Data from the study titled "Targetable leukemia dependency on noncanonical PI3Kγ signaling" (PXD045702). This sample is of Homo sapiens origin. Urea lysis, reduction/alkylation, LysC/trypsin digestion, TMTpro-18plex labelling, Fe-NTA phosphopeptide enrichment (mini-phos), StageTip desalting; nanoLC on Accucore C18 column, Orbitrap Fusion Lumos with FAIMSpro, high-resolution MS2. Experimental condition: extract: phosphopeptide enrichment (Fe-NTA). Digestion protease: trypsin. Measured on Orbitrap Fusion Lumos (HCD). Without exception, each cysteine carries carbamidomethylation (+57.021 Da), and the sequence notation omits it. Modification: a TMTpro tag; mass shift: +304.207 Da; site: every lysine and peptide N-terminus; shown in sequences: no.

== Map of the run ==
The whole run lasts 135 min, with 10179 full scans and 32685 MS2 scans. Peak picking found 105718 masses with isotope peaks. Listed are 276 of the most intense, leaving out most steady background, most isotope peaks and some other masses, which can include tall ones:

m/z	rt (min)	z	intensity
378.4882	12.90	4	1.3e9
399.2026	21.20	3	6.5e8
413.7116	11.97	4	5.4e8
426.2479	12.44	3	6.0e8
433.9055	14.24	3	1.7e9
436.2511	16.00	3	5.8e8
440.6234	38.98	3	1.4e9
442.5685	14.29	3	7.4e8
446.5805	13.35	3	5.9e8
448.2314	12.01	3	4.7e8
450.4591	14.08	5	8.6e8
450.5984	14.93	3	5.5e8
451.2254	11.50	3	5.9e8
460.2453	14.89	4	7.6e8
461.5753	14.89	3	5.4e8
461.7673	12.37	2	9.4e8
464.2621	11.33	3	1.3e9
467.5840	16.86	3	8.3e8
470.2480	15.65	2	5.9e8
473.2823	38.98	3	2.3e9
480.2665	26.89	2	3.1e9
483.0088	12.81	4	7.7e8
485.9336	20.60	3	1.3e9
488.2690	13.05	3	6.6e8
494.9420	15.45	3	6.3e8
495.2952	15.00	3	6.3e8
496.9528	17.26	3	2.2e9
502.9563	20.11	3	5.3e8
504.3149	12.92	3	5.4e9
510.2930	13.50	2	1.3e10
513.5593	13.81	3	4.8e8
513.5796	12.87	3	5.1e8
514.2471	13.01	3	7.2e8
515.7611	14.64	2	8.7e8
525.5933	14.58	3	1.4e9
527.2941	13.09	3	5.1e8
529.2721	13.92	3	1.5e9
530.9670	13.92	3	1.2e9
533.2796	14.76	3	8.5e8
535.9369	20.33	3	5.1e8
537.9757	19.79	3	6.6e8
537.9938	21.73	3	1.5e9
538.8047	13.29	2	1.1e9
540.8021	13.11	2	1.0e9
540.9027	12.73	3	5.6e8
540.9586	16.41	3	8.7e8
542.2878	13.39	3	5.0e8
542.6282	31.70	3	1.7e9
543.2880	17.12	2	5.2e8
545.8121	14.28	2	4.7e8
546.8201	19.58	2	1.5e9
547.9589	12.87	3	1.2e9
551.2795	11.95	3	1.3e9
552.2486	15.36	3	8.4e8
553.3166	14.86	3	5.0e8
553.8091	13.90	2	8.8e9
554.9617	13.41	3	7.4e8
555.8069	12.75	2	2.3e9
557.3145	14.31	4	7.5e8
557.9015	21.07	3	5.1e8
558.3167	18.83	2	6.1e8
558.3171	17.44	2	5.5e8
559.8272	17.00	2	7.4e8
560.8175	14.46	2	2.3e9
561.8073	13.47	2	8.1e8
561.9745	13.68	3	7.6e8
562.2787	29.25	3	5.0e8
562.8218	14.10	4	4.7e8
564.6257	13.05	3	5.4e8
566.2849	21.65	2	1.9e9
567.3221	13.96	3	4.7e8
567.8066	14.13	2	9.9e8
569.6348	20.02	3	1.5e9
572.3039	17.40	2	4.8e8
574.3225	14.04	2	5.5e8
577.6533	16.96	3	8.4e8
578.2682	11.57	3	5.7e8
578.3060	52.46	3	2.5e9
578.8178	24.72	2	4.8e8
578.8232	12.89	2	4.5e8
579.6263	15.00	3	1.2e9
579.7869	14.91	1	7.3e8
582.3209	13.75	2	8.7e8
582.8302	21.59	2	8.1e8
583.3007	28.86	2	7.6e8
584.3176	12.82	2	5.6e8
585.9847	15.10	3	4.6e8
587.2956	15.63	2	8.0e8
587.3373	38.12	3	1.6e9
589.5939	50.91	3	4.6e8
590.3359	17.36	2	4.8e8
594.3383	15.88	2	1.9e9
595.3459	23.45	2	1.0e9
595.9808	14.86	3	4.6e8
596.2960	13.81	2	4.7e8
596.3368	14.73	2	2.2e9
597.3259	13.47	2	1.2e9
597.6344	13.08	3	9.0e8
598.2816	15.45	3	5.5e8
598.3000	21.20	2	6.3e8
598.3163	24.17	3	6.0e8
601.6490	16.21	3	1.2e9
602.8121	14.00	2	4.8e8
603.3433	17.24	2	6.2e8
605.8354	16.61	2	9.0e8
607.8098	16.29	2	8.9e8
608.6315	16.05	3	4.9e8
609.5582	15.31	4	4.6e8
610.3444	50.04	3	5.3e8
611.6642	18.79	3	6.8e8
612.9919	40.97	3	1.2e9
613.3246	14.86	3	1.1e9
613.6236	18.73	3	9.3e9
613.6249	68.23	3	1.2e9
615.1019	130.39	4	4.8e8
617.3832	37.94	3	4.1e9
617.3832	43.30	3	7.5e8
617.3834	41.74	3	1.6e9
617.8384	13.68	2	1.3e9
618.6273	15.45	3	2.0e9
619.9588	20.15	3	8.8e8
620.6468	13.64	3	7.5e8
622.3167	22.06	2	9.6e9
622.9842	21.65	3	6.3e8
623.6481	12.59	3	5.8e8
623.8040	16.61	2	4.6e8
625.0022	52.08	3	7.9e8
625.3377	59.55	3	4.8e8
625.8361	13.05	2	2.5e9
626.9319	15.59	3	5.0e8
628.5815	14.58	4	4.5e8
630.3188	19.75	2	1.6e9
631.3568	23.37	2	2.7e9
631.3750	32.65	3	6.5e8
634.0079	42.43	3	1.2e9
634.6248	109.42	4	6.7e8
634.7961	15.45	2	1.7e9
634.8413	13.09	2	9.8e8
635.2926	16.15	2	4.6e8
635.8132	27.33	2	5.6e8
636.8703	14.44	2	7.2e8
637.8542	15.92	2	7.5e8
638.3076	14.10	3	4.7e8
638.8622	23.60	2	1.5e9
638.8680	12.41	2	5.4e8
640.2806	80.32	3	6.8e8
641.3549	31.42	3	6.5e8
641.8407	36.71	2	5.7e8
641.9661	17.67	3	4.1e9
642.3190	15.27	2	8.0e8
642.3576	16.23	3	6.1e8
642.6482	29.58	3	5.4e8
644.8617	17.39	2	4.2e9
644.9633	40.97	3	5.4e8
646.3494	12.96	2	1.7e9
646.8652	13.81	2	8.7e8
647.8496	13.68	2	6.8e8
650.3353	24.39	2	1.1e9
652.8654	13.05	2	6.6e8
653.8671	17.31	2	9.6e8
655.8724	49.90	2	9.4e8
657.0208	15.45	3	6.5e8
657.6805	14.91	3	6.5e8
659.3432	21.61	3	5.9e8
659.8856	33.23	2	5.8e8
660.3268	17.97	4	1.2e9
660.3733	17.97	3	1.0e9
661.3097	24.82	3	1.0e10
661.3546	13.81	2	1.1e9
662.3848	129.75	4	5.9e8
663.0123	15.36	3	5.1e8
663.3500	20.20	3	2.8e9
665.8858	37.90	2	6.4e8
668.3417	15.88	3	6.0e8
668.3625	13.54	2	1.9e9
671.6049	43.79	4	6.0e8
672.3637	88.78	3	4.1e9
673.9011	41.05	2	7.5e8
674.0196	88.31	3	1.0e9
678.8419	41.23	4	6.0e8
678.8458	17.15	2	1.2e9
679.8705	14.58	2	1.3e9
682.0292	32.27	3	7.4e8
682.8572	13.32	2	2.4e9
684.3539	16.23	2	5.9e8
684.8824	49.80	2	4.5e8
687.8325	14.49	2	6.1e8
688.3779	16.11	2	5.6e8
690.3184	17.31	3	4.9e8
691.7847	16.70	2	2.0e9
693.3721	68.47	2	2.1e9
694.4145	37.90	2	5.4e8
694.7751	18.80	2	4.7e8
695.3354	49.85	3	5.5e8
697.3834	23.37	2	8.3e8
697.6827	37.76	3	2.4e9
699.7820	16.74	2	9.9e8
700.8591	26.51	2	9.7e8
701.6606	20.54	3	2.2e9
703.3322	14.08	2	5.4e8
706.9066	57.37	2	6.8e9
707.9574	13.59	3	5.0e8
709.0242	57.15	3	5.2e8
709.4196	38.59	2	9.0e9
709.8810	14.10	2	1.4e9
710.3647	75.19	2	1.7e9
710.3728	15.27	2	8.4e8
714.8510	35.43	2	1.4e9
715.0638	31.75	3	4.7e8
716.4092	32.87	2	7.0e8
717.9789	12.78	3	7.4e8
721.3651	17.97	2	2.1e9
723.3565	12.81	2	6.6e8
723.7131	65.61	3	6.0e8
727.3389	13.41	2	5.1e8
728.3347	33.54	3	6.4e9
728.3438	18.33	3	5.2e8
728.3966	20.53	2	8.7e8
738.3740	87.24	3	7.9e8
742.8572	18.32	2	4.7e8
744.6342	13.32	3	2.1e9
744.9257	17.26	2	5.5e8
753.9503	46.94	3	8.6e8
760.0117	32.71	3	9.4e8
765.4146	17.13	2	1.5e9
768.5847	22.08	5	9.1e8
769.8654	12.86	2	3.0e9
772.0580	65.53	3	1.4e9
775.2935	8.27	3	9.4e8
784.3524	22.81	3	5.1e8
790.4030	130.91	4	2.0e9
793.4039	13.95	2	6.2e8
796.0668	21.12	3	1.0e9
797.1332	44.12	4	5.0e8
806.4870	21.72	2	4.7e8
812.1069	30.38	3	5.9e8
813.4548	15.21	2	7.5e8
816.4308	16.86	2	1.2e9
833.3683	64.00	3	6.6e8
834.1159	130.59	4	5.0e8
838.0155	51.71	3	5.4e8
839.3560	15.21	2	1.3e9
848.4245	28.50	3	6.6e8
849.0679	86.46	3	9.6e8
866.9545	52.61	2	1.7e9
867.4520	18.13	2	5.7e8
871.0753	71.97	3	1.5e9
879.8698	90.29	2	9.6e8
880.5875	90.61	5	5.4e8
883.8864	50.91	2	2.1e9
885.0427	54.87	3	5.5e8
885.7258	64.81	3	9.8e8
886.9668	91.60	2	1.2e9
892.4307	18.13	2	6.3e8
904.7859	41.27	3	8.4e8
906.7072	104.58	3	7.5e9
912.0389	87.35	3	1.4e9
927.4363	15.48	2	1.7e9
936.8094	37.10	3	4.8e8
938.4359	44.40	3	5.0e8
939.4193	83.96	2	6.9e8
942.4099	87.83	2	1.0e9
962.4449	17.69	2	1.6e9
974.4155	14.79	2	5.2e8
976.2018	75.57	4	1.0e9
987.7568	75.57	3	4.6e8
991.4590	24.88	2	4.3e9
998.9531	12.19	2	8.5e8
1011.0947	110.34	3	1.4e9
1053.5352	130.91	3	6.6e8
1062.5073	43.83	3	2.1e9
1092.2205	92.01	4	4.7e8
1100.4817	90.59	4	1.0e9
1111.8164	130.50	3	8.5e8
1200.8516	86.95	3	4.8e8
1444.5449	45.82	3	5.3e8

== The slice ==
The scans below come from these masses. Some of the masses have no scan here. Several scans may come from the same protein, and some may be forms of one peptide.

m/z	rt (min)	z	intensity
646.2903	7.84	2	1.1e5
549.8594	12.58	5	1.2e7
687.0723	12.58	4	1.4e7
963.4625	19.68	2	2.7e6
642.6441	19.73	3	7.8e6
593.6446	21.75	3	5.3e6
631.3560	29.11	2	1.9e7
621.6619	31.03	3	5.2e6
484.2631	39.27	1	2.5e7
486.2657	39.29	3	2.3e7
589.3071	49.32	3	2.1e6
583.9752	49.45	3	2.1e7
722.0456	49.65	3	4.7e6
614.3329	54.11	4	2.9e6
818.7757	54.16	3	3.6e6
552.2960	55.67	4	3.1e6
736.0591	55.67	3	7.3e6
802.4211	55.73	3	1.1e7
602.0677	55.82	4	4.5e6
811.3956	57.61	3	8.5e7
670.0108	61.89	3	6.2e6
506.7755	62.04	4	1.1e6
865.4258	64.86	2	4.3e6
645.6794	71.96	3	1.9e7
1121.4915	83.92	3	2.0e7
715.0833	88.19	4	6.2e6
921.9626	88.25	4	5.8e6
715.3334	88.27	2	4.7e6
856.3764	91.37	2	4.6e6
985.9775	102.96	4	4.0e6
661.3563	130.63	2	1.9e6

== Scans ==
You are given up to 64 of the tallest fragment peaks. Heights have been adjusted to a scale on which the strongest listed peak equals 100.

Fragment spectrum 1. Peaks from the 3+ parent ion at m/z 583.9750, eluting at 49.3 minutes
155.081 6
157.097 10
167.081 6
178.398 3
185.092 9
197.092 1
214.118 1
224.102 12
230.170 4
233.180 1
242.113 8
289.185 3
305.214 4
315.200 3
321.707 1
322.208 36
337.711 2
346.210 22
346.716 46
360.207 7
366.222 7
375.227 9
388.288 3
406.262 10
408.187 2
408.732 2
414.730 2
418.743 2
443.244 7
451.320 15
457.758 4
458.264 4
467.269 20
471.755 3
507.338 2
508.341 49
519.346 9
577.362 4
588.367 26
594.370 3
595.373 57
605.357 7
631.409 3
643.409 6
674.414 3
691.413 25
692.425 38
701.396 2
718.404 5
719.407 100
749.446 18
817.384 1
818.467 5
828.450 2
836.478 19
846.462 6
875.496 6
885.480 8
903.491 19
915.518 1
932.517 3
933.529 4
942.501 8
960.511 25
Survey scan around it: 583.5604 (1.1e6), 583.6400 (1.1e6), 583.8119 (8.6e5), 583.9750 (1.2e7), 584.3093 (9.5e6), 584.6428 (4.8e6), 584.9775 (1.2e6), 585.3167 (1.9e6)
Call: TLS(ph)MPSGPSGK
Probability: 99%
Close rivals: none
Fragment assignments: y(1) (451.32); y(2) (508.34); y(3) (595.37); y(4) (692.43); y(4)++ (346.72); y(5) (749.45); y(5)++ (375.23); y(6) (836.48); y(6)++ (418.74); y(7) (933.53); y(7)++ (467.27); b(1) (406.26); b(2) (519.35); b(4) (817.38); y(3)-H2O (577.36); y(3)-H2O++ (289.19); y(4)-H2O (674.41); y(4)-H2O++ (337.71); y(5)-H2O++ (366.22); y(6)-H2O (818.47); y(7)-H2O (915.52); y(7)-H2O++ (458.26); b(3)-H3PO4 (588.37); b(4)-H3PO4 (719.41); b(6)-H3PO4 (903.49); b(7)-H3PO4 (960.51); int GP (155.08); int PS-CO (157.10); int PS-H2O (167.08); int PS (185.09); int PSG-H2O (224.10); int PSG (242.11); cleaved tag (305.21)

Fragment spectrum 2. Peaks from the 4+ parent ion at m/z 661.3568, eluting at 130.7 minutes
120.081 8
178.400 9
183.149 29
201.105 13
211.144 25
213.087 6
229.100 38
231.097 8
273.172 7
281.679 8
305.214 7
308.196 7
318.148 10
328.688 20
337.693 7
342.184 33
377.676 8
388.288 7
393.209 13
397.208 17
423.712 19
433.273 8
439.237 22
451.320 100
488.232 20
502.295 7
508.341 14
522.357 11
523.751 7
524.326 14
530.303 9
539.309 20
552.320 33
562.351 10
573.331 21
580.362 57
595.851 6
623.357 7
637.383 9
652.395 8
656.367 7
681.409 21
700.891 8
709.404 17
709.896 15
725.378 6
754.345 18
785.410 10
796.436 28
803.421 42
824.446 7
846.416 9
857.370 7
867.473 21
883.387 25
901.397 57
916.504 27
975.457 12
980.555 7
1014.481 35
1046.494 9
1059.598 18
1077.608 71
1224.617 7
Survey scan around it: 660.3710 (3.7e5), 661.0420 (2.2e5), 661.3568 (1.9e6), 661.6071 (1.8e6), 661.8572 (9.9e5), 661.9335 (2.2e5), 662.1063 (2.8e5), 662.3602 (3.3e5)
Call: QS(ph)ATEIPLPMLPLADTEK
Probability: 99%
Close rivals: none
Fragment assignments: y(1) (451.32); y(2) (580.36); y(3) (681.41); y(4) (796.44); y(5) (867.47); y(6) (980.56); y(7) (1077.61); y(7)++ (539.31); y(8)++ (595.85); y(10)++ (709.90); b(1) (433.27); b(5) (901.40); b(6) (1014.48); b(8) (1224.62); y(2)-H2O (562.35); y(2)-H2O++ (281.68); y(7)-H2O (1059.60); y(7)-H2O++ (530.30); y(10)-H2O++ (700.89); b(2)-H3PO4 (502.30); b(3)-H3PO4 (573.33); b(4)-H2O (754.35); b(5)-H3PO4 (803.42); b(5)-H2O (883.39); b(6)-H3PO4 (916.50); int IP-CO (183.15); int PM-CO (201.11); int IP (211.14); int TE-H2O (213.09); int PM (229.10); int TE (231.10); int PLP (308.20); int LPM (342.18); int PLAD (397.21); int PLPM (439.24); int PLPML (552.32); int PMLPLA (623.36); cleaved tag (305.21)

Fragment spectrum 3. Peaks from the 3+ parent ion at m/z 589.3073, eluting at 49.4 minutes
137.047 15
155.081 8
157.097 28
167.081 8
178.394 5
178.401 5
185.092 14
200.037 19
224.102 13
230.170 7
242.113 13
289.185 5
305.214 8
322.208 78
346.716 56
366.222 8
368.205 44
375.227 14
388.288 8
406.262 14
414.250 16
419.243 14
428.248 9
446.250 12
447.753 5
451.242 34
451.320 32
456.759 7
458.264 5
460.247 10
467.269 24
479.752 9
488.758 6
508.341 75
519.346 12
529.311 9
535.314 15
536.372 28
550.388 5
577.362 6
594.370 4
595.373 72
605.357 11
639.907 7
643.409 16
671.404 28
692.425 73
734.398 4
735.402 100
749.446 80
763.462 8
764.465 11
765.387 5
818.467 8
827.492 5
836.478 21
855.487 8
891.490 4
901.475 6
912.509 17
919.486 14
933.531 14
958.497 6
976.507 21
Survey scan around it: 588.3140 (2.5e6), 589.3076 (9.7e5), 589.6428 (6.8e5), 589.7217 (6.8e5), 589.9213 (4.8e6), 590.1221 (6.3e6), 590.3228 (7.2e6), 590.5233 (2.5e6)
Against scan 1, this peptide measures about 16.00 Da heavier. The peaks in common include scan 1's y(3), y(4), y(4)++, y(5), y(5)++, y(6), y(7) and y(7)++.
Call: TLS(ph)M(ox)PSGPSGK
Probability: 99%
Close rivals: none
Fragment assignments: y(1) (451.32); y(2) (508.34); y(3) (595.37); y(4) (692.43); y(4)++ (346.72); y(5) (749.45); y(5)++ (375.23); y(6) (836.48); y(7) (933.53); y(7)++ (467.27); b(1) (406.26); b(2) (519.35); y(3)-H2O (577.36); y(3)-H2O++ (289.19); y(5)-H2O++ (366.22); y(6)-H2O (818.47); y(7)-H2O++ (458.26); b(4)-H3PO4 (735.40); b(6)-H3PO4 (919.49); b(7)-H3PO4 (976.51); int GP (155.08); int PS-CO (157.10); int PS-H2O (167.08); int PS (185.09); int PSG-H2O (224.10); int PSG (242.11); cleaved tag (305.21)

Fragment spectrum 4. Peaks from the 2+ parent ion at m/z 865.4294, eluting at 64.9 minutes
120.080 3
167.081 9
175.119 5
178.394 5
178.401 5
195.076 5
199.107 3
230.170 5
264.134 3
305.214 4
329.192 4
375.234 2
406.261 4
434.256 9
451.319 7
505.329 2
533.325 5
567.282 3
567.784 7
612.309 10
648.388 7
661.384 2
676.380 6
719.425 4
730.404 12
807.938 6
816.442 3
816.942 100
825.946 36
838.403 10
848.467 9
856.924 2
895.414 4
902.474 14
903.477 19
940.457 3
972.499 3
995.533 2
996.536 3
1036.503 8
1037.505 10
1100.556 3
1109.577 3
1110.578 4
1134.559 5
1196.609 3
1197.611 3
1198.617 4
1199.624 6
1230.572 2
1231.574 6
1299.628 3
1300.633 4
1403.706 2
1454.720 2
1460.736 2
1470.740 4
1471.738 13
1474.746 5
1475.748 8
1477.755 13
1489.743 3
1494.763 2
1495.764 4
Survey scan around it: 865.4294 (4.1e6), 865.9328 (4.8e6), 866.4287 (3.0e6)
Call: EVQS(ph)PEGMISLR
Probability: 99%
Close rivals: none
Fragment assignments: y(1) (175.12); y(3) (375.23); y(6) (676.38); y(8) (902.47); b(1) (434.26); b(2) (533.33); b(3) (661.38); y(11)-H3PO4 (1198.62); b(4)-H3PO4 (730.40); a(1) (406.26); a(2) (505.33); precursor-H3PO4++ (816.44); cleaved tag (305.21)

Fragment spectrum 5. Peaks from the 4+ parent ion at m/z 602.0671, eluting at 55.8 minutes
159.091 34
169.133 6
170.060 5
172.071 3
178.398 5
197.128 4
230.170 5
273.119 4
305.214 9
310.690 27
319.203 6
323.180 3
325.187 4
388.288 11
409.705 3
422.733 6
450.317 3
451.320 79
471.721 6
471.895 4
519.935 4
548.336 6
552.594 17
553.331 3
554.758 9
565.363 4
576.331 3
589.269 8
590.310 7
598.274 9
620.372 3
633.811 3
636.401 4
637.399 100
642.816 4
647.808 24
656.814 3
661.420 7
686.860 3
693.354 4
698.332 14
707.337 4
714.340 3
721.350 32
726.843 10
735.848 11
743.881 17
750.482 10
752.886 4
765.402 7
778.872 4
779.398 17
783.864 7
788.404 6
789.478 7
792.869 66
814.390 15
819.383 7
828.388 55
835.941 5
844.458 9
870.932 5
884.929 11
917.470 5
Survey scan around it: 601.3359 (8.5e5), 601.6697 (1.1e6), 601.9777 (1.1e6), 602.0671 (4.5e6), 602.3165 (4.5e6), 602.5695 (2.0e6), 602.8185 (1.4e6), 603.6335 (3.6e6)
Call: ENARS(ph)PSSVTGNALWK
Probability: 98%
Close rivals: none
Fragment assignments: y(1) (451.32); y(2) (637.40); y(2)++ (319.20); y(3) (750.48); b(5)++ (471.72); b(9)++ (656.81); b(10)++ (707.34); b(11)++ (735.85); b(12)++ (792.87); b(13)++ (828.39); b(14)++ (884.93); y(2)-NH3 (620.37); y(2)-NH3++ (310.69); b(5)-H3PO4 (844.46); b(5)-H3PO4++ (422.73); b(7)-H2O++ (554.76); b(8)-H2O++ (598.27); b(9)-H2O++ (647.81); b(10)-H2O++ (698.33); b(11)-H3PO4++ (686.86); b(11)-H2O++ (726.84); b(12)-H3PO4++ (743.88); b(12)-H2O++ (783.86); b(13)-H3PO4++ (779.40); b(13)-H2O++ (819.38); b(14)-H3PO4++ (835.94); int GN (172.07); int TGN (273.12); immonium W (159.09); cleaved tag (305.21)

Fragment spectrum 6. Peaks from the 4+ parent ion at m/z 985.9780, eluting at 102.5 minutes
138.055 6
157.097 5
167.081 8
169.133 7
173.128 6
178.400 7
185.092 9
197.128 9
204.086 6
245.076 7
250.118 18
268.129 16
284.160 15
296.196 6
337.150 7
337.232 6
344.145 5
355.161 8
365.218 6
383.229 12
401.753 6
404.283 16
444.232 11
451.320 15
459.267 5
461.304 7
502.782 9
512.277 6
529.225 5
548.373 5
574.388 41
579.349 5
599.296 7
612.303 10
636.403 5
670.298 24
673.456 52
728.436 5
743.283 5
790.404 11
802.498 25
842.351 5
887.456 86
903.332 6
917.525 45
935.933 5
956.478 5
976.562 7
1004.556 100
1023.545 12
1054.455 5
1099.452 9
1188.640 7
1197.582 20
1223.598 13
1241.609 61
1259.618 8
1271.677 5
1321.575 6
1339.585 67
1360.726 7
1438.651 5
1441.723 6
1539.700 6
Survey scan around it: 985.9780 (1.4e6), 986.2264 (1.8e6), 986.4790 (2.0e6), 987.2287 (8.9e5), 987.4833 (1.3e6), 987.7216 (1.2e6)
Call: VGLVEDSPSTAGDGDDSPVVSLTVPSTS(ph)PPSSSGLSR
Probability: 90%
Close rivals: none
Fragment assignments: y(8) (790.40); y(9) (887.46); y(9)++ (444.23); y(10) (1054.46); y(13) (1339.59); y(13)++ (670.30); y(14) (1438.65); y(15) (1539.70); b(1) (404.28); b(2) (461.30); b(3) (574.39); b(4) (673.46); b(5) (802.50); b(6) (917.53); b(7) (1004.56); b(9) (1188.64); b(11) (1360.73); y(10)-H3PO4 (956.48); y(13)-H3PO4 (1241.61); y(13)-H2O (1321.58); y(15)-H3PO4 (1441.72); b(10)-H2O (1271.68); a(7) (976.56); int SP-CO (157.10); int SP-H2O (167.08); int PV-CO (169.13); int SP (185.09); int PV (197.13); int ED (245.08); int SPV (284.16); int PVV (296.20); int VED (344.15); int SPVV (383.23); int PSTAGD (529.23)

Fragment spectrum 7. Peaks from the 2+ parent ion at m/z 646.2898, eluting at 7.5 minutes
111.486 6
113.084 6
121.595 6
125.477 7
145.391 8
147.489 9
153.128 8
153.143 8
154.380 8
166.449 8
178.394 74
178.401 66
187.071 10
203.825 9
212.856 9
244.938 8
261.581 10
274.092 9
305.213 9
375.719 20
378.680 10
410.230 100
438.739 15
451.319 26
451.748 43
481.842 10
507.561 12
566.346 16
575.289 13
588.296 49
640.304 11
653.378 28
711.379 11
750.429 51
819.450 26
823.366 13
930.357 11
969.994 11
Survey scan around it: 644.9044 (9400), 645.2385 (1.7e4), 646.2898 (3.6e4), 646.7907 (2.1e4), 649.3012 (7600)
Call: not identified

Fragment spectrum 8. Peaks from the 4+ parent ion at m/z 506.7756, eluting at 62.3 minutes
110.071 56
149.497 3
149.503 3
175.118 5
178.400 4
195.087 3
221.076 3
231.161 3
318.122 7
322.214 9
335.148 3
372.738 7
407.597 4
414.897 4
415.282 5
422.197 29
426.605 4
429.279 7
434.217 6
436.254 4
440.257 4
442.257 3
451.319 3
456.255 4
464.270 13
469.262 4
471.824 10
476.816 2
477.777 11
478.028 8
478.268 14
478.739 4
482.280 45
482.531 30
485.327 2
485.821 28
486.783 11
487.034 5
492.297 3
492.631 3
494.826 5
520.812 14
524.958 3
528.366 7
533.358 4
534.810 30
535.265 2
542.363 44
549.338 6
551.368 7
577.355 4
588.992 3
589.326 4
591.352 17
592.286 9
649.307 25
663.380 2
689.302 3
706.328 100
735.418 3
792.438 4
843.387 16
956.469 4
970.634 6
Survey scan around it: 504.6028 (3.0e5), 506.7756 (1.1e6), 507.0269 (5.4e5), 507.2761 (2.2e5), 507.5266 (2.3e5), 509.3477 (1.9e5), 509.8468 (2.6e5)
Call: RLS(ph)TLILHGGGTVCR
Probability: 95%
Close rivals: none
Fragment assignments: y(1) (175.12); y(2) (335.15); y(3) (434.22); y(4) (535.27); y(5) (592.29); y(6) (649.31); y(7) (706.33); y(8) (843.39); y(8)++ (422.20); y(9) (956.47); y(9)++ (478.74); b(1)++ (231.16); b(5)++ (478.27); b(6)++ (534.81); b(7)++ (591.35); b(8)+++ (440.26); y(2)-NH3 (318.12); y(7)-NH3 (689.30); b(3)-H3PO4++ (322.21); b(4)-H3PO4++ (372.74); b(5)-H3PO4++ (429.28); b(5)-H2O++ (469.26); b(6)-H3PO4 (970.63); b(6)-H3PO4++ (485.82); b(7)-H3PO4++ (542.36); precursor-H3PO4++++ (482.28); int HG (195.09); immonium H (110.07); precursor-H3PO4++++ isotope (482.53)

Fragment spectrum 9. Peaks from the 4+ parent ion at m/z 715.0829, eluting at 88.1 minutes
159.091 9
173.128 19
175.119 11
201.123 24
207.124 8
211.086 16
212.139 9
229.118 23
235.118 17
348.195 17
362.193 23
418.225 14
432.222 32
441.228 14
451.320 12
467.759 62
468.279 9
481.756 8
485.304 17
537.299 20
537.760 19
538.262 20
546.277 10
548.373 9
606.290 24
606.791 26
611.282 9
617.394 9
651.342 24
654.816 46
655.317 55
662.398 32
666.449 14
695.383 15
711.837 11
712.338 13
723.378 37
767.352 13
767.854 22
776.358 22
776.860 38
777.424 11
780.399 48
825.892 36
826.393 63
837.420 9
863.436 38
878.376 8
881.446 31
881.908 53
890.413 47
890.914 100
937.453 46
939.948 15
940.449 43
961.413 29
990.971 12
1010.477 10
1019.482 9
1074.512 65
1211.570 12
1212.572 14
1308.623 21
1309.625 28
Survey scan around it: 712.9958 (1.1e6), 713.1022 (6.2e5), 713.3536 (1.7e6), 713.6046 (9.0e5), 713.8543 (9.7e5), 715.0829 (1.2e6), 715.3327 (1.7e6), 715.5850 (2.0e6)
Call: YS(ph)WGTVEVENPHHCDFLNLR
Probability: 99%
Close rivals: none
Fragment assignments: y(1) (175.12); y(5) (662.40); y(6) (777.42); y(7) (937.45); y(8) (1074.51); y(8)++ (537.76); y(9) (1211.57); y(9)++ (606.29); y(10) (1308.62); y(10)++ (654.82); y(11)++ (711.84); y(12)++ (776.36); y(13)++ (825.89); y(14)++ (890.41); y(15)++ (939.95); b(1) (468.28); b(4) (878.38); y(12)-H2O++ (767.35); y(14)-NH3++ (881.91); y(17)-NH3++ (1010.48); b(2)-H3PO4 (537.30); b(3)-H3PO4 (723.38); b(4)-H3PO4 (780.40); b(5)-H3PO4 (881.45); b(5)-H2O (961.41); int TV-CO (173.13); int TV (201.12); int PH-CO (207.12); int VE (229.12); int PH (235.12); immonium W (159.09); y(8)++ isotope (538.26); y(9)++ isotope (606.79); y(10)++ isotope (655.32); y(11)++ isotope (712.34); y(12)-H2O++ isotope (767.85); y(12)++ isotope (776.86); y(13)++ isotope (826.39); y(14)++ isotope (890.91); y(9) isotope (1212.57); y(10) isotope (1309.63)

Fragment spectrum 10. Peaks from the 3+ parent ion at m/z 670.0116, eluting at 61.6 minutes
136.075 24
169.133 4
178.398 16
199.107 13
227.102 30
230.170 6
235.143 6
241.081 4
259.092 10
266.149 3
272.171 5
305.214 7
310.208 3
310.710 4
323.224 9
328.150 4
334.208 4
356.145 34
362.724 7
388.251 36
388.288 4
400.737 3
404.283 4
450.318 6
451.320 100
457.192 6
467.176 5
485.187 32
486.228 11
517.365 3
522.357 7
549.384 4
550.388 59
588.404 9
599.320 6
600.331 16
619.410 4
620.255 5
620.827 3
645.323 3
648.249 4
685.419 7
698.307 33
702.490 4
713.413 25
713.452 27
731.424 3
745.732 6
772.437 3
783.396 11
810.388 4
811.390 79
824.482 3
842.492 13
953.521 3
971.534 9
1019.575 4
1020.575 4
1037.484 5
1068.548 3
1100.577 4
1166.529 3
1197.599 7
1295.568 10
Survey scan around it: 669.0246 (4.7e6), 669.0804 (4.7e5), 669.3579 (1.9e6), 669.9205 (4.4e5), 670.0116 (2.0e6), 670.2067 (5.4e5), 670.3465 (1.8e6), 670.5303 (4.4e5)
Call: T(ph)PDLPEEEYVK
Probability: 99%
Close rivals: none
Fragment assignments: y(1) (451.32); y(2) (550.39); y(3) (713.45); y(4) (842.49); y(5) (971.53); y(6) (1100.58); y(7)++ (599.32); b(1) (486.23); b(3) (698.31); b(4) (811.39); b(6) (1037.48); b(7) (1166.53); b(8) (1295.57); y(4)-H2O (824.48); y(5)-H2O (953.52); b(3)-H3PO4 (600.33); b(4)-H3PO4 (713.41); b(7)-H3PO4 (1068.55); b(8)-H3PO4 (1197.60); a(4) (783.40); int PE-CO (199.11); int PE (227.10); int EE-H2O (241.08); int EE (259.09); int PEE (356.15); int PEEE (485.19); int PEEEY (648.25); immonium Y (136.08); cleaved tag (305.21)

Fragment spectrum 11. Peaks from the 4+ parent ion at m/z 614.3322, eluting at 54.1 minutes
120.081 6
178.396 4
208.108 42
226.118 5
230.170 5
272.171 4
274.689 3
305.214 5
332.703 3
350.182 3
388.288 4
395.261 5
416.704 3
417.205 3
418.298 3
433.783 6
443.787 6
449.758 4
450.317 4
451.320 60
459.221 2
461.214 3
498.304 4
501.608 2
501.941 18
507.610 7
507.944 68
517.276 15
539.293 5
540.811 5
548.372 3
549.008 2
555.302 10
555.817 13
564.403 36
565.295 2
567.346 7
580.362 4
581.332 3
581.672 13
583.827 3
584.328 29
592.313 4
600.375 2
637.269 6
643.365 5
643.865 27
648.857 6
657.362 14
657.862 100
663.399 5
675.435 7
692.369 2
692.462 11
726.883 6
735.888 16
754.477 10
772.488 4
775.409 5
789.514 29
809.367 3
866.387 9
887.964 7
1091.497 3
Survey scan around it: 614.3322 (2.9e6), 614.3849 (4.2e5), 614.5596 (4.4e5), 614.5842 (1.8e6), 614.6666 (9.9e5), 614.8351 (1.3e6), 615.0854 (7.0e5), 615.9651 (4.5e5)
Call: EKEN(deam)GFS(ph)SPPQIK
Probability: 90%
Close rivals: none
Fragment assignments: y(1) (451.32); y(2) (564.40); y(3) (692.46); y(4) (789.51); y(4)++ (395.26); y(5)++ (443.79); b(2)++ (433.78); b(3)++ (498.30); b(4)++ (555.82); b(5)++ (584.33); b(6)++ (657.86); y(3)-NH3 (675.44); y(4)-NH3 (772.49); b(6)-H2O++ (648.86); b(7)-H3PO4++ (692.37); b(8)-H3PO4++ (735.89); int PQ (226.12); immonium F (120.08); cleaved tag (305.21)

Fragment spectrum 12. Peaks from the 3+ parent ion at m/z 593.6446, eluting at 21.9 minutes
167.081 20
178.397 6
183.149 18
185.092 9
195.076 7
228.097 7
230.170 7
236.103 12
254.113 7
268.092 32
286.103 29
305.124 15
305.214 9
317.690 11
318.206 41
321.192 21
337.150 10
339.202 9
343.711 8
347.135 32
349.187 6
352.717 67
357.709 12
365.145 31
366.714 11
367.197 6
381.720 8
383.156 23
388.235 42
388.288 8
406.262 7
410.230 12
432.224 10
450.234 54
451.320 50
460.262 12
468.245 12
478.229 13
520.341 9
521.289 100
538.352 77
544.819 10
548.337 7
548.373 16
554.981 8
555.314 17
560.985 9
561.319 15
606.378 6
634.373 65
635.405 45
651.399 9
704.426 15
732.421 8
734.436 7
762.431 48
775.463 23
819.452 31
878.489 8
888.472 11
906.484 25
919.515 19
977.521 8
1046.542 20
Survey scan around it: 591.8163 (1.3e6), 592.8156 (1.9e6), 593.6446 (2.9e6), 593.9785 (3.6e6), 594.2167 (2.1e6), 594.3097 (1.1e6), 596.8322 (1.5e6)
Call: TDLQGSAS(ph)PSK
Probability: 99%
Close rivals: none
Fragment assignments: y(1) (451.32); y(2) (538.35); y(3) (635.41); y(3)++ (318.21); b(1) (406.26); b(2) (521.29); b(3) (634.37); b(4) (762.43); b(5) (819.45); b(6) (906.48); b(7) (977.52); y(2)-H2O (520.34); y(4)-H3PO4 (704.43); y(4)-H3PO4++ (352.72); y(5)-H3PO4 (775.46); y(5)-H3PO4++ (388.24); y(7)-H3PO4 (919.52); y(7)-H3PO4++ (460.26); b(6)-H2O (888.47); b(8)-H3PO4 (1046.54); a(3) (606.38); a(4) (734.44); a(6) (878.49); precursor-H3PO4+++ (560.99); int PS-H2O (167.08); int PS (185.09); cleaved tag (305.21); precursor-H3PO4+++ isotope (561.32)

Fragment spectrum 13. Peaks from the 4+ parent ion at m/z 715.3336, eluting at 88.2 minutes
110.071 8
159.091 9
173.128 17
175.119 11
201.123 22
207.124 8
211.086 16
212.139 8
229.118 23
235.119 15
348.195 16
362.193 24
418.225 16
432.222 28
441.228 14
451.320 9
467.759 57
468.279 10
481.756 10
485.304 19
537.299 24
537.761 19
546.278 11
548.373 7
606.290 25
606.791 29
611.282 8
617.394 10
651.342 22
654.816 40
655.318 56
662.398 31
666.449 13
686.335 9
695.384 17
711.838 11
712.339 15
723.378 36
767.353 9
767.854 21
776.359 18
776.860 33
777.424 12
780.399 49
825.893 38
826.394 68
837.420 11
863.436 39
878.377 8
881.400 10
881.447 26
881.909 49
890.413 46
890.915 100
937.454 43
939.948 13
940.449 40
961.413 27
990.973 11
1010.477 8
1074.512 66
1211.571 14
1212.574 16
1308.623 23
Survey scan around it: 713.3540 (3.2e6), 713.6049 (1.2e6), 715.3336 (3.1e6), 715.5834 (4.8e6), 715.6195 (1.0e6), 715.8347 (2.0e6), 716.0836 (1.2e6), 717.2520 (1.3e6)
Call: YS(ph)WGTVEVENPHHCDFLNLR at M+1
Probability: 99%
Close rivals: none
Fragment assignments: y(1) (175.12); y(5) (662.40); y(6) (777.42); y(7) (937.45); y(8) (1074.51); y(8)++ (537.76); y(9) (1211.57); y(9)++ (606.29); y(10) (1308.62); y(10)++ (654.82); y(11)++ (711.84); y(12)++ (776.36); y(13)++ (825.89); y(14)++ (890.41); y(15)++ (939.95); b(1) (468.28); b(4) (878.38); y(12)-H2O++ (767.35); y(14)-NH3++ (881.91); y(17)-NH3++ (1010.48); b(2)-H3PO4 (537.30); b(3)-H3PO4 (723.38); b(4)-H3PO4 (780.40); b(5)-H3PO4 (881.45); b(5)-H2O (961.41); int TV-CO (173.13); int TV (201.12); int PH-CO (207.12); int VE (229.12); int PH (235.12); immonium H (110.07); immonium W (159.09); y(9)++ isotope (606.79); y(10)++ isotope (655.32); y(11)++ isotope (712.34); y(12)-H2O++ isotope (767.85); y(12)++ isotope (776.86); y(13)++ isotope (826.39); y(14)++ isotope (890.92); y(15)++ isotope (940.45); y(9) isotope (1212.57)

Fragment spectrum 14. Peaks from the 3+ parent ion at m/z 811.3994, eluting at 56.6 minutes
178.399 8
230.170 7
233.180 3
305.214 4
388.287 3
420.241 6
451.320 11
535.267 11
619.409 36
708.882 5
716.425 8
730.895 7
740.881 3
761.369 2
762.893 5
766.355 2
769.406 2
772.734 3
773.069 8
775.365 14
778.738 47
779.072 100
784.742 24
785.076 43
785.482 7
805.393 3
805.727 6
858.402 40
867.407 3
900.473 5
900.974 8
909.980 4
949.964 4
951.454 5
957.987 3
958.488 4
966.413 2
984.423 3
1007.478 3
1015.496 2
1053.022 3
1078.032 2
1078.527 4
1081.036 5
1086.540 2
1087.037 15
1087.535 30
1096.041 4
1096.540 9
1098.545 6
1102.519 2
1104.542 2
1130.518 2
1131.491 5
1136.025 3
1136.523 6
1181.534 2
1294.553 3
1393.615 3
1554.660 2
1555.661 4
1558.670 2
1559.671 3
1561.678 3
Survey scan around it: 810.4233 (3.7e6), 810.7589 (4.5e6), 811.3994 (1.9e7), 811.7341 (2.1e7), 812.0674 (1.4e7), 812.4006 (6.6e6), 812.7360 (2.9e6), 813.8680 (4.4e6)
Call: DDGSSMSFYVRPS(ph)PAK
Probability: 99%
Close rivals: none
Fragment assignments: y(1) (451.32); y(3) (619.41); b(1) (420.24); b(2) (535.27); b(5) (766.36); b(7) (984.42); b(8) (1131.49); b(9) (1294.55); b(10) (1393.62); b(11)++ (775.37); y(5)-H3PO4 (785.48); y(14)-H3PO4++ (900.47); y(15)-H3PO4++ (957.99); b(7)-H2O (966.41); b(13)-H3PO4++ (858.40); precursor-H3PO4+++ (778.74); precursor-H2O+++ (805.39); precursor-NH3+++ (805.73); cleaved tag (305.21); precursor-H3PO4+++ isotope (779.07); y(14)-H3PO4++ isotope (900.97); y(15)-H3PO4++ isotope (958.49)

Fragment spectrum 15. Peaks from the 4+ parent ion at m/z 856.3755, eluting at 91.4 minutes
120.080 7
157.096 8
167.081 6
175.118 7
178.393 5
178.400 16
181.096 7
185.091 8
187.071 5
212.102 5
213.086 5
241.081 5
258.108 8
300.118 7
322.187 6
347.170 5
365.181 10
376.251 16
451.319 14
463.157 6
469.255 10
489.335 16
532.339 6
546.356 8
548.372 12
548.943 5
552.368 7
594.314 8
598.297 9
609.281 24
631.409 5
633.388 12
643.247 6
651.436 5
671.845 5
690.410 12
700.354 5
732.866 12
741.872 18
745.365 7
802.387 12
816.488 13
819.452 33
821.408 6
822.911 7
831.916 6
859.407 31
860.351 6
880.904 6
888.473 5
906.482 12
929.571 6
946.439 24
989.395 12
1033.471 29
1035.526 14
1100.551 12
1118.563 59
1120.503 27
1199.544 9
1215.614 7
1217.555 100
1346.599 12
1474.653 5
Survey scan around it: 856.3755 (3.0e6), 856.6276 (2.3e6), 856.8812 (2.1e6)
Call: AIGSGESET(ph)PPST(ph)PTAQEPSSSGGFEFFR at M+1
Probability: 65%
Close rivals: AIGSGESET(ph)PPSTPT(ph)AQEPSSSGGFEFFR at M+1 10%; AIGSGESET(ph)PPS(ph)TPTAQEPSSSGGFEFFR at M+1 10%; AIGSGESETPPS(ph)T(ph)PTAQEPSSSGGFEFFR at M+1 5%
Fragment assignments for the leading candidate: y(1) (175.12); y(2) (322.19); y(3) (469.26); y(4) (598.30); y(5) (745.37); y(6) (802.39); y(7) (859.41); y(8) (946.44); y(9) (1033.47); y(10) (1120.50); y(11) (1217.56); y(11)++ (609.28); y(12) (1346.60); y(13) (1474.65); b(1) (376.25); b(2) (489.34); b(3) (546.36); b(4) (633.39); b(5) (690.41); b(6) (819.45); b(7) (906.48); b(8) (1035.53); y(11)-H2O (1199.54); b(7)-H2O (888.47); b(9)-H3PO4 (1118.56); b(10)-H3PO4 (1215.61); int PS-CO (157.10); int PS-H2O (167.08); int PS (185.09); int GE (187.07); int QE (258.11); int T(ph)PPS (463.16); immonium F (120.08)

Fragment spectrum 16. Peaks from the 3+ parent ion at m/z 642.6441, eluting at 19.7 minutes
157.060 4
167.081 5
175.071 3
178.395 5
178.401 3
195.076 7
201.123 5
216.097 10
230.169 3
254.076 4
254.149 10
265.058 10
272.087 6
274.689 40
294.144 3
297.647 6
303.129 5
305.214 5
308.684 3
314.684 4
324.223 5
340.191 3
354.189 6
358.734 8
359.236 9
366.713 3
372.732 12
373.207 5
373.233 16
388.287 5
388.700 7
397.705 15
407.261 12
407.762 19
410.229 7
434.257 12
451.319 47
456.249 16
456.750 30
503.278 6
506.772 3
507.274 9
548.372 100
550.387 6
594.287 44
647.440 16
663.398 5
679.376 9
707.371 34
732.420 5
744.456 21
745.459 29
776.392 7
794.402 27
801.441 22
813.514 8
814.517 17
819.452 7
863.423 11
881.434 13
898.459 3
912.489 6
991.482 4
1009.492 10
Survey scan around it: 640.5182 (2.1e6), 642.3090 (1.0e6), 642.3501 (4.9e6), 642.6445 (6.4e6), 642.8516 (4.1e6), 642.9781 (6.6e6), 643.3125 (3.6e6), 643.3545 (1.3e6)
Call: ECISSQSS(ph)DPK
Probability: 95%
Close rivals: ECISSQS(ph)SDPK 5%
Fragment assignments for the leading candidate: y(1) (451.32); y(2) (548.37); y(2)++ (274.69); y(3) (663.40); b(1) (434.26); b(2) (594.29); b(3) (707.37); b(4) (794.40); b(5) (881.43); b(6) (1009.49); y(4)-H3PO4 (732.42); y(4)-H3PO4++ (366.71); y(5)-H3PO4 (819.45); y(5)-H3PO4++ (410.23); b(4)-H2O (776.39); b(5)-H2O (863.42); b(6)-H2O (991.48); a(3) (679.38); int SS-H2O (157.06); int SS (175.07); int IS (201.12); int SQ (216.10); int SSQ (303.13); cleaved tag (305.21)

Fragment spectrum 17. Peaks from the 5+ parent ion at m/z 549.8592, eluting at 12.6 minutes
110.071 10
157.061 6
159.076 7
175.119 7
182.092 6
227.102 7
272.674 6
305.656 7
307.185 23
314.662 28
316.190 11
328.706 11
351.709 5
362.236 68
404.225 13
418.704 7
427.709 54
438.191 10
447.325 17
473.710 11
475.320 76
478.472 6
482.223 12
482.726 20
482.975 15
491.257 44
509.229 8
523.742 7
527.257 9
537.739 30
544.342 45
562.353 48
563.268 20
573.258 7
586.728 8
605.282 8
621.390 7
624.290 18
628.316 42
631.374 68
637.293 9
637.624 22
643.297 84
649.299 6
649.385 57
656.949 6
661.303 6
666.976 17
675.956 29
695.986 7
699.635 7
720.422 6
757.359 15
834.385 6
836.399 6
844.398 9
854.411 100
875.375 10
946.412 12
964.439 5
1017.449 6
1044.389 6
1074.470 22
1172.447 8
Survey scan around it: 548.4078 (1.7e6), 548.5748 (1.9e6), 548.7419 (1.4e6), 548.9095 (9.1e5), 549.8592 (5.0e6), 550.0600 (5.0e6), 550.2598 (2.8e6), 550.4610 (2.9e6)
Call: GLSSAGGGS(ph)PHREDAQPEHSASAR
Probability: 99%
Close rivals: none
Fragment assignments: y(1) (175.12); y(4) (404.23); y(5) (491.26); y(6) (628.32); y(6)++ (314.66); y(7) (757.36); y(8) (854.41); y(8)++ (427.71); y(10)++ (527.26); y(12)++ (649.30); y(15)++ (844.40); y(15)+++ (563.27); y(18)+++ (656.95); y(19)+++ (675.96); y(20)+++ (699.64); b(1) (362.24); b(2) (475.32); b(3) (562.35); b(4) (649.39); b(5) (720.42); y(6)-H2O++ (305.66); y(8)-H2O (836.40); y(8)-H2O++ (418.70); y(19)-H3PO4++ (964.44); b(3)-H2O (544.34); b(4)-H2O (631.37); a(2) (447.33); a(4) (621.39); int SA (159.08); int PE (227.10); immonium H (110.07)

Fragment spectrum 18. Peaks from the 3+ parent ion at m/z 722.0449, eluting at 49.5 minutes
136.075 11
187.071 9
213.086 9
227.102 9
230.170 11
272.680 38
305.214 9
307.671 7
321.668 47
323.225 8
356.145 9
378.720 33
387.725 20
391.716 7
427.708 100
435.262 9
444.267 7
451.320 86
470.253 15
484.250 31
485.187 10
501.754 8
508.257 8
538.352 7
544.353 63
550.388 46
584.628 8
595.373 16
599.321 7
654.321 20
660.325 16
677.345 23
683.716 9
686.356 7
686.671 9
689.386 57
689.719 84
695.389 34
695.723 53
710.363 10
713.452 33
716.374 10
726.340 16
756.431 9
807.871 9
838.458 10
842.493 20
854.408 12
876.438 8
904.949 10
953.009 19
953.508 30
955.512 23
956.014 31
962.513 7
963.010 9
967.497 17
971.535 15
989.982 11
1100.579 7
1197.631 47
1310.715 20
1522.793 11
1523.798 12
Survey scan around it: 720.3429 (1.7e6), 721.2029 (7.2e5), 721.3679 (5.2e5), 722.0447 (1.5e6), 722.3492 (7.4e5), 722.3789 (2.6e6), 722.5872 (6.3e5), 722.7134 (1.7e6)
Against scan 10, this peptide measures about 156.10 Da heavier. Shared peaks include scan 10's y(1), y(2), y(3), y(4), y(5), y(6) and y(7)++. Shifted by that mass: that scan's b(3) to 854.41 (b(4) here), b(4) to 967.50 (b(5) here).
Call: RT(ph)PDLPEEEYVK
Probability: 99%
Close rivals: none
Fragment assignments: y(1) (451.32); y(2) (550.39); y(3) (713.45); y(4) (842.49); y(5) (971.54); y(6) (1100.58); y(7) (1197.63); y(7)++ (599.32); y(8) (1310.72); y(10) (1522.79); b(2)++ (321.67); b(4) (854.41); b(4)++ (427.71); b(5) (967.50); b(5)++ (484.25); b(9)++ (726.34); b(10)++ (807.87); b(2)-H3PO4 (544.35); b(2)-H3PO4++ (272.68); b(4)-H3PO4 (756.43); b(4)-H3PO4++ (378.72); b(5)-H3PO4++ (435.26); b(9)-H3PO4++ (677.35); precursor-H3PO4+++ (689.39); precursor-NH3+++ (716.37); int PD (213.09); int PE (227.10); int PEE (356.15); int PEEE (485.19); immonium Y (136.08); cleaved tag (305.21); precursor-H3PO4+++ isotope (689.72); y(10) isotope (1523.80)

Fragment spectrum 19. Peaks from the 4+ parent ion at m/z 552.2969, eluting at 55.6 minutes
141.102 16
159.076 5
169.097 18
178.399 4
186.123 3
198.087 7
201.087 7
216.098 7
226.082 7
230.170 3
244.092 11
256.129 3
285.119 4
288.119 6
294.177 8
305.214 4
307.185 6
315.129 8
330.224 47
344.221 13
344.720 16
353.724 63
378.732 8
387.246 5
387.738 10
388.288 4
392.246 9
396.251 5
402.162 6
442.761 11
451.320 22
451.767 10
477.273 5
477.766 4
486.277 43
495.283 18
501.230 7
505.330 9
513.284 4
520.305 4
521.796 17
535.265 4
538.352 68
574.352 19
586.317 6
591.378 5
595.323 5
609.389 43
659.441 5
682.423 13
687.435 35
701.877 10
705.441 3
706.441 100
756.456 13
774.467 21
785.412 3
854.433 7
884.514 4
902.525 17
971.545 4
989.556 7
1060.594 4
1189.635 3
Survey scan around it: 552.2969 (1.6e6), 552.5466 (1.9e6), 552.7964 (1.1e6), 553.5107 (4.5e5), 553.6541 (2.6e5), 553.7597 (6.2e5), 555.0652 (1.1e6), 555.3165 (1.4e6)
Call: SIS(ph)LSQSAENVPASK
Probability: 99%
Close rivals: none
Fragment assignments: y(1) (451.32); y(2) (538.35); y(3) (609.39); y(4) (706.44); y(4)++ (353.72); b(1) (392.25); b(2) (505.33); b(4) (785.41); y(3)-H2O (591.38); y(4)-H2O++ (344.72); y(6)-NH3++ (451.77); y(9)-NH3++ (595.32); b(3)-H3PO4 (574.35); b(4)-H3PO4 (687.44); b(5)-H3PO4 (774.47); b(5)-H2O (854.43); b(6)-H3PO4 (902.53); b(7)-H3PO4 (989.56); b(8)-H3PO4 (1060.59); b(9)-H3PO4 (1189.64); int PA-CO (141.10); int SA (159.08); int PA (169.10); int SQ-H2O (198.09); int AE (201.09); int SQ (216.10); int EN-H2O (226.08); int EN (244.09); int PAS (256.13); int SAE (288.12); int AEN (315.13); int SAEN (402.16); cleaved tag (305.21)

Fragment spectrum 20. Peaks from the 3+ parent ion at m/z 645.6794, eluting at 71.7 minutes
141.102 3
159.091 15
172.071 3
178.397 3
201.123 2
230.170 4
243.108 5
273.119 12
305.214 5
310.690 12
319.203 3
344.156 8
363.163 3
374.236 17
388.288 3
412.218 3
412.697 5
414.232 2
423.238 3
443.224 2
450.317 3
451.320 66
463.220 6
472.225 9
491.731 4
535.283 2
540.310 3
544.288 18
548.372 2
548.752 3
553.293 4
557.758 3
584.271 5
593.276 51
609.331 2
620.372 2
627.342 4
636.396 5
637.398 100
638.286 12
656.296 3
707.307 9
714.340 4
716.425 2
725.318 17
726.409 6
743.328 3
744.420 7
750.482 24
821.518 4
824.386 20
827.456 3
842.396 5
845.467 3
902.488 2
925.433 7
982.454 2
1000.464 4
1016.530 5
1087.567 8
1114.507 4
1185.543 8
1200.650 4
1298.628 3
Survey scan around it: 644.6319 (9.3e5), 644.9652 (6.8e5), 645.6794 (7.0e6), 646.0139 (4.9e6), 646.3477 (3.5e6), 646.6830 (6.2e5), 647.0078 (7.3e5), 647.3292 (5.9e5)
Relative to scan 5, this peptide measures about 470.22 Da lighter. The peaks in common include scan 5's y(1), y(2), y(2)++ and y(3).
Call: S(ph)PSSVTGNALWK
Probability: 99%
Close rivals: none
Fragment assignments: y(1) (451.32); y(2) (637.40); y(2)++ (319.20); y(3) (750.48); y(4) (821.52); b(3) (656.30); b(4) (743.33); b(5) (842.40); b(7) (1000.46); b(8) (1114.51); b(9) (1185.54); b(10) (1298.63); y(2)-NH3 (620.37); y(2)-NH3++ (310.69); b(3)-H2O (638.29); b(4)-H2O (725.32); b(5)-H3PO4 (744.42); b(5)-H2O (824.39); b(6)-H3PO4 (845.47); b(6)-H2O (925.43); b(7)-H3PO4 (902.49); b(7)-H2O (982.45); b(8)-H3PO4 (1016.53); b(9)-H3PO4 (1087.57); b(10)-H3PO4 (1200.65); int GN (172.07); int VT (201.12); int GNA (243.11); int TGN (273.12); int TGNA (344.16); immonium W (159.09); cleaved tag (305.21)

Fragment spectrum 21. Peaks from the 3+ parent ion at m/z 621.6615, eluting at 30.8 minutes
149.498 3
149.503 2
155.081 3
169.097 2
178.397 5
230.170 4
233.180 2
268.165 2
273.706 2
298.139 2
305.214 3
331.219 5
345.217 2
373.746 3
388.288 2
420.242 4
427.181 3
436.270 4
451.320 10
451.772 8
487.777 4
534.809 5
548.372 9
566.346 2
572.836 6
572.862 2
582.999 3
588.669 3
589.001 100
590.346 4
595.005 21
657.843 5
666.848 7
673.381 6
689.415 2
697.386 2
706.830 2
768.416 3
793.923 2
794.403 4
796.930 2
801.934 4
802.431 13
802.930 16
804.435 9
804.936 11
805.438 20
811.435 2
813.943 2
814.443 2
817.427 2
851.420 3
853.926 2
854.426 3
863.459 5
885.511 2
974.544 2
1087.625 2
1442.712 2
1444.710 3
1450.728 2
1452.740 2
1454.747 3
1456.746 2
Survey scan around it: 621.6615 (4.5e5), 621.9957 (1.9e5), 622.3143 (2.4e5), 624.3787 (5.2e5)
Call: DAVVGRPS(ph)MDK
Probability: 99%
Close rivals: none
Fragment assignments: y(1) (451.32); y(2) (566.35); y(3) (697.39); b(1) (420.24); b(3) (590.35); b(4) (689.42); b(6)++ (451.77); b(10)++ (706.83); y(5)-H3PO4 (863.46); y(10)-H3PO4++ (673.38); b(6)-NH3 (885.51); b(8)-H3PO4++ (534.81); b(10)-H3PO4++ (657.84); precursor-H3PO4+++ (589.00); cleaved tag (305.21)

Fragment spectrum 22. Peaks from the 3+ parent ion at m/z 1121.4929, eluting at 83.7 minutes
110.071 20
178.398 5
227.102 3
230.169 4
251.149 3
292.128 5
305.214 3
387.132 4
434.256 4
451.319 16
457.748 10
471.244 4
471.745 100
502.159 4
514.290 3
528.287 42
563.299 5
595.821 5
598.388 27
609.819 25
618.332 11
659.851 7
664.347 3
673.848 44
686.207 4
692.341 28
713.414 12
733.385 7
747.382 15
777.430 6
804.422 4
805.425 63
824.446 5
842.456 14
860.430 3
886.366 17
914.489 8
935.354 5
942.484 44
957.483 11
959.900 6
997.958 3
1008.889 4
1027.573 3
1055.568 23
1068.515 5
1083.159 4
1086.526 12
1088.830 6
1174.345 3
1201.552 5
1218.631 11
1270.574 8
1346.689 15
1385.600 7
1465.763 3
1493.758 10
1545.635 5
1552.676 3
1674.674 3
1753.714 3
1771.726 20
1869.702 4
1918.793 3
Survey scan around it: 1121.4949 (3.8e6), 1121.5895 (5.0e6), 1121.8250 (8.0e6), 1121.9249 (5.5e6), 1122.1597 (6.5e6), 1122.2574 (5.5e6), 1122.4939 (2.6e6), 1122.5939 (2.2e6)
Call: EEEIHIYQFPECDS(ph)DEDEDFK
Probability: 99%
Close rivals: none
Fragment assignments: y(1) (451.32); y(2) (598.39); y(3) (713.41); y(4) (842.46); y(5) (957.48); y(6) (1086.53); y(7) (1201.55); y(12) (1869.70); y(12)++ (935.35); y(13)++ (1008.89); b(1) (434.26); b(2) (563.30); b(3) (692.34); b(4) (805.43); b(5) (942.48); b(5)++ (471.75); b(6) (1055.57); b(6)++ (528.29); b(7) (1218.63); b(7)++ (609.82); b(8) (1346.69); b(8)++ (673.85); b(9) (1493.76); b(9)++ (747.38); b(11)++ (860.43); b(13)++ (997.96); y(4)-H2O (824.45); y(6)-H2O (1068.52); y(8)-H3PO4 (1270.57); y(9)-H3PO4 (1385.60); y(10)-H3PO4 (1545.64); y(11)-H3PO4 (1674.67); y(12)-H3PO4 (1771.73); y(12)-H3PO4++ (886.37); y(13)-H3PO4 (1918.79); y(13)-H3PO4++ (959.90); a(3) (664.35); a(4) (777.43); a(5) (914.49); a(6) (1027.57); a(9) (1465.76); precursor-H3PO4+++ (1088.83); int PE (227.10); int IH (251.15); int YQ (292.13); int PEC (387.13); int PECD (502.16); immonium H (110.07); cleaved tag (305.21)

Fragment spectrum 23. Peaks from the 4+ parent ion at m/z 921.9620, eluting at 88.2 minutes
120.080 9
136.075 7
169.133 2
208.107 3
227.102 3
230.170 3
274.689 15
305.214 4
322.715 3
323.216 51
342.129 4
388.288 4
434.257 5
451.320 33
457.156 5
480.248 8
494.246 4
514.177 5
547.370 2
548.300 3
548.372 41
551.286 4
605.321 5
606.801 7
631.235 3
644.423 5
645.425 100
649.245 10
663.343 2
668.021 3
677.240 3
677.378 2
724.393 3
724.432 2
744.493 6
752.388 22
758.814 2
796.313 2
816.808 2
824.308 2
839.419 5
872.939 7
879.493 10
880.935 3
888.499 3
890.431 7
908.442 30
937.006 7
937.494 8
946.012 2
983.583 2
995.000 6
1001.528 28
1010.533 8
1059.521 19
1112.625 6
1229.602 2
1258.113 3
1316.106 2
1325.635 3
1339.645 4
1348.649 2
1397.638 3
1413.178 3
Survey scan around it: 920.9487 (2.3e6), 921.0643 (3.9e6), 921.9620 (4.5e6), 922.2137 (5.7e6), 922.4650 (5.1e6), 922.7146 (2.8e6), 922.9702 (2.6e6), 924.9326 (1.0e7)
Call: ENGFSS(ph)PPQIKDEPEDDGYFVPPK
Probability: 98%
Close rivals: none
Fragment assignments: y(1) (451.32); y(2) (548.37); y(2)++ (274.69); y(3) (645.43); y(3)++ (323.22); y(4) (744.49); b(1) (434.26); b(2) (548.30); b(3) (605.32); b(4) (752.39); b(5) (839.42); b(11)++ (937.49); b(12)++ (995.00); b(13)++ (1059.52); b(18)++ (1316.11); b(19)++ (1397.64); b(6)-H3PO4 (908.44); b(11)-H3PO4++ (888.50); b(12)-H3PO4++ (946.01); b(13)-H3PO4++ (1010.53); b(19)-H3PO4++ (1348.65); a(4) (724.39); int EP (227.10); int DEP (342.13); int PEDD (457.16); int PEDDG (514.18); int PEDDGY (677.24); int KDE (677.38); int PPQIKD (983.58); immonium F (120.08); immonium Y (136.08); cleaved tag (305.21)

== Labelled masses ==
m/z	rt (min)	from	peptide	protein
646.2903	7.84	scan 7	not assigned	-
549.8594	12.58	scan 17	GLSSAGGGS(ph)PHREDAQPEHSASAR	BRF1
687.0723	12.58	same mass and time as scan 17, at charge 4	GLSSAGGGS(ph)PHREDAQPEHSASAR	BRF1
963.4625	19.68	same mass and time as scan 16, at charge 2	ECISSQSS(ph)DPK (site uncertain)	BRF1
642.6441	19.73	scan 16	ECISSQSS(ph)DPK (site uncertain)	BRF1
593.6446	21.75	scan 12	TDLQGSAS(ph)PSK	PACS1
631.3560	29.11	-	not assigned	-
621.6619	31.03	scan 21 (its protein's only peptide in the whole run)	DAVVGRPS(ph)MDK	ATL3 (rests on one peptide)
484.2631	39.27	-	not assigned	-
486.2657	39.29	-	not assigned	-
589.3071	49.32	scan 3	TLS(ph)M(ox)PSGPSGK	RIC1
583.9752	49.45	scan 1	TLS(ph)MPSGPSGK	RIC1
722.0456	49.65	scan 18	RT(ph)PDLPEEEYVK	TERF2IP
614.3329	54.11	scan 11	EKEN(deam)GFS(ph)SPPQIK	TOP1
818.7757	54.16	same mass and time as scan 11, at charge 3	EKEN(deam)GFS(ph)SPPQIK	TOP1
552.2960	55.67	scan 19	SIS(ph)LSQSAENVPASK	RIC1
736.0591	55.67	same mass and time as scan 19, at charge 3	SIS(ph)LSQSAENVPASK	RIC1
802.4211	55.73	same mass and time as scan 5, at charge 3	ENARS(ph)PSSVTGNALWK	TERF2IP
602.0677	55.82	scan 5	ENARS(ph)PSSVTGNALWK	TERF2IP
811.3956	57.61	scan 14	DDGSSMSFYVRPS(ph)PAK	TERF2IP
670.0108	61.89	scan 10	T(ph)PDLPEEEYVK	TERF2IP
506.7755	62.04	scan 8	RLS(ph)TLILHGGGTVCR	TERF2IP
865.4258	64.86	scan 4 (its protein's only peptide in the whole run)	EVQS(ph)PEGMISLR	NOL6 (rests on one peptide)
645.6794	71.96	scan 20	S(ph)PSSVTGNALWK	TERF2IP
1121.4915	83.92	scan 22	EEEIHIYQFPECDS(ph)DEDEDFK	SEPTIN1
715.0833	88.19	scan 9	YS(ph)WGTVEVENPHHCDFLNLR	SEPTIN1
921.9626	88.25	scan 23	ENGFSS(ph)PPQIKDEPEDDGYFVPPK	TOP1
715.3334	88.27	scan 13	YS(ph)WGTVEVENPHHCDFLNLR at M+1	SEPTIN1
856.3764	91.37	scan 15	AIGSGESET(ph)PPST(ph)PTAQEPSSSGGFEFFR at M+1 (site uncertain)	RIC1
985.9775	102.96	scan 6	VGLVEDSPSTAGDGDDSPVVSLTVPSTS(ph)PPSSSGLSR	PACS1
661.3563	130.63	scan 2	QS(ph)ATEIPLPMLPLADTEK	SEPTIN1

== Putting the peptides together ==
- Scans 1, 3, 15 and 19: 3 peptides of Guanine nucleotide exchange factor subunit RIC1 (RIC1, Q4ADV7). These scans cover residues 984-1012, 1015-1029 and 1035-1045 of its 1423 residues.
- Scans 2, 9, 13 and 22: 3 peptides of Septin-1 (SEPTIN1, Q8WYJ6). These scans cover residues 198-218, 252-271 and 319-336 of its 372 residues.
- Scans 5, 8, 10, 14, 18 and 20: 6 peptides of Telomeric repeat-binding factor 2-interacting protein 1 (TERF2IP, Q9NYB0). These scans cover residues 24-39, 41-55, 150-165 and 229-240 of its 399 residues.
- Scans 6 and 12: 2 peptides of Phosphofurin acidic cluster sorting protein 1 (PACS1, Q6VY07). These scans cover residues 488-498 and 754-790 of its 963 residues.
- Scans 11 and 23: 2 peptides of DNA topoisomerase 1 (TOP1, P11387). These scans cover residues 105-130 of its 765 residues.
- Scans 16 and 17: 2 peptides of Transcription factor IIIB 90 kDa subunit (BRF1, Q92994). These scans cover residues 429-439 and 545-568 of its 677 residues.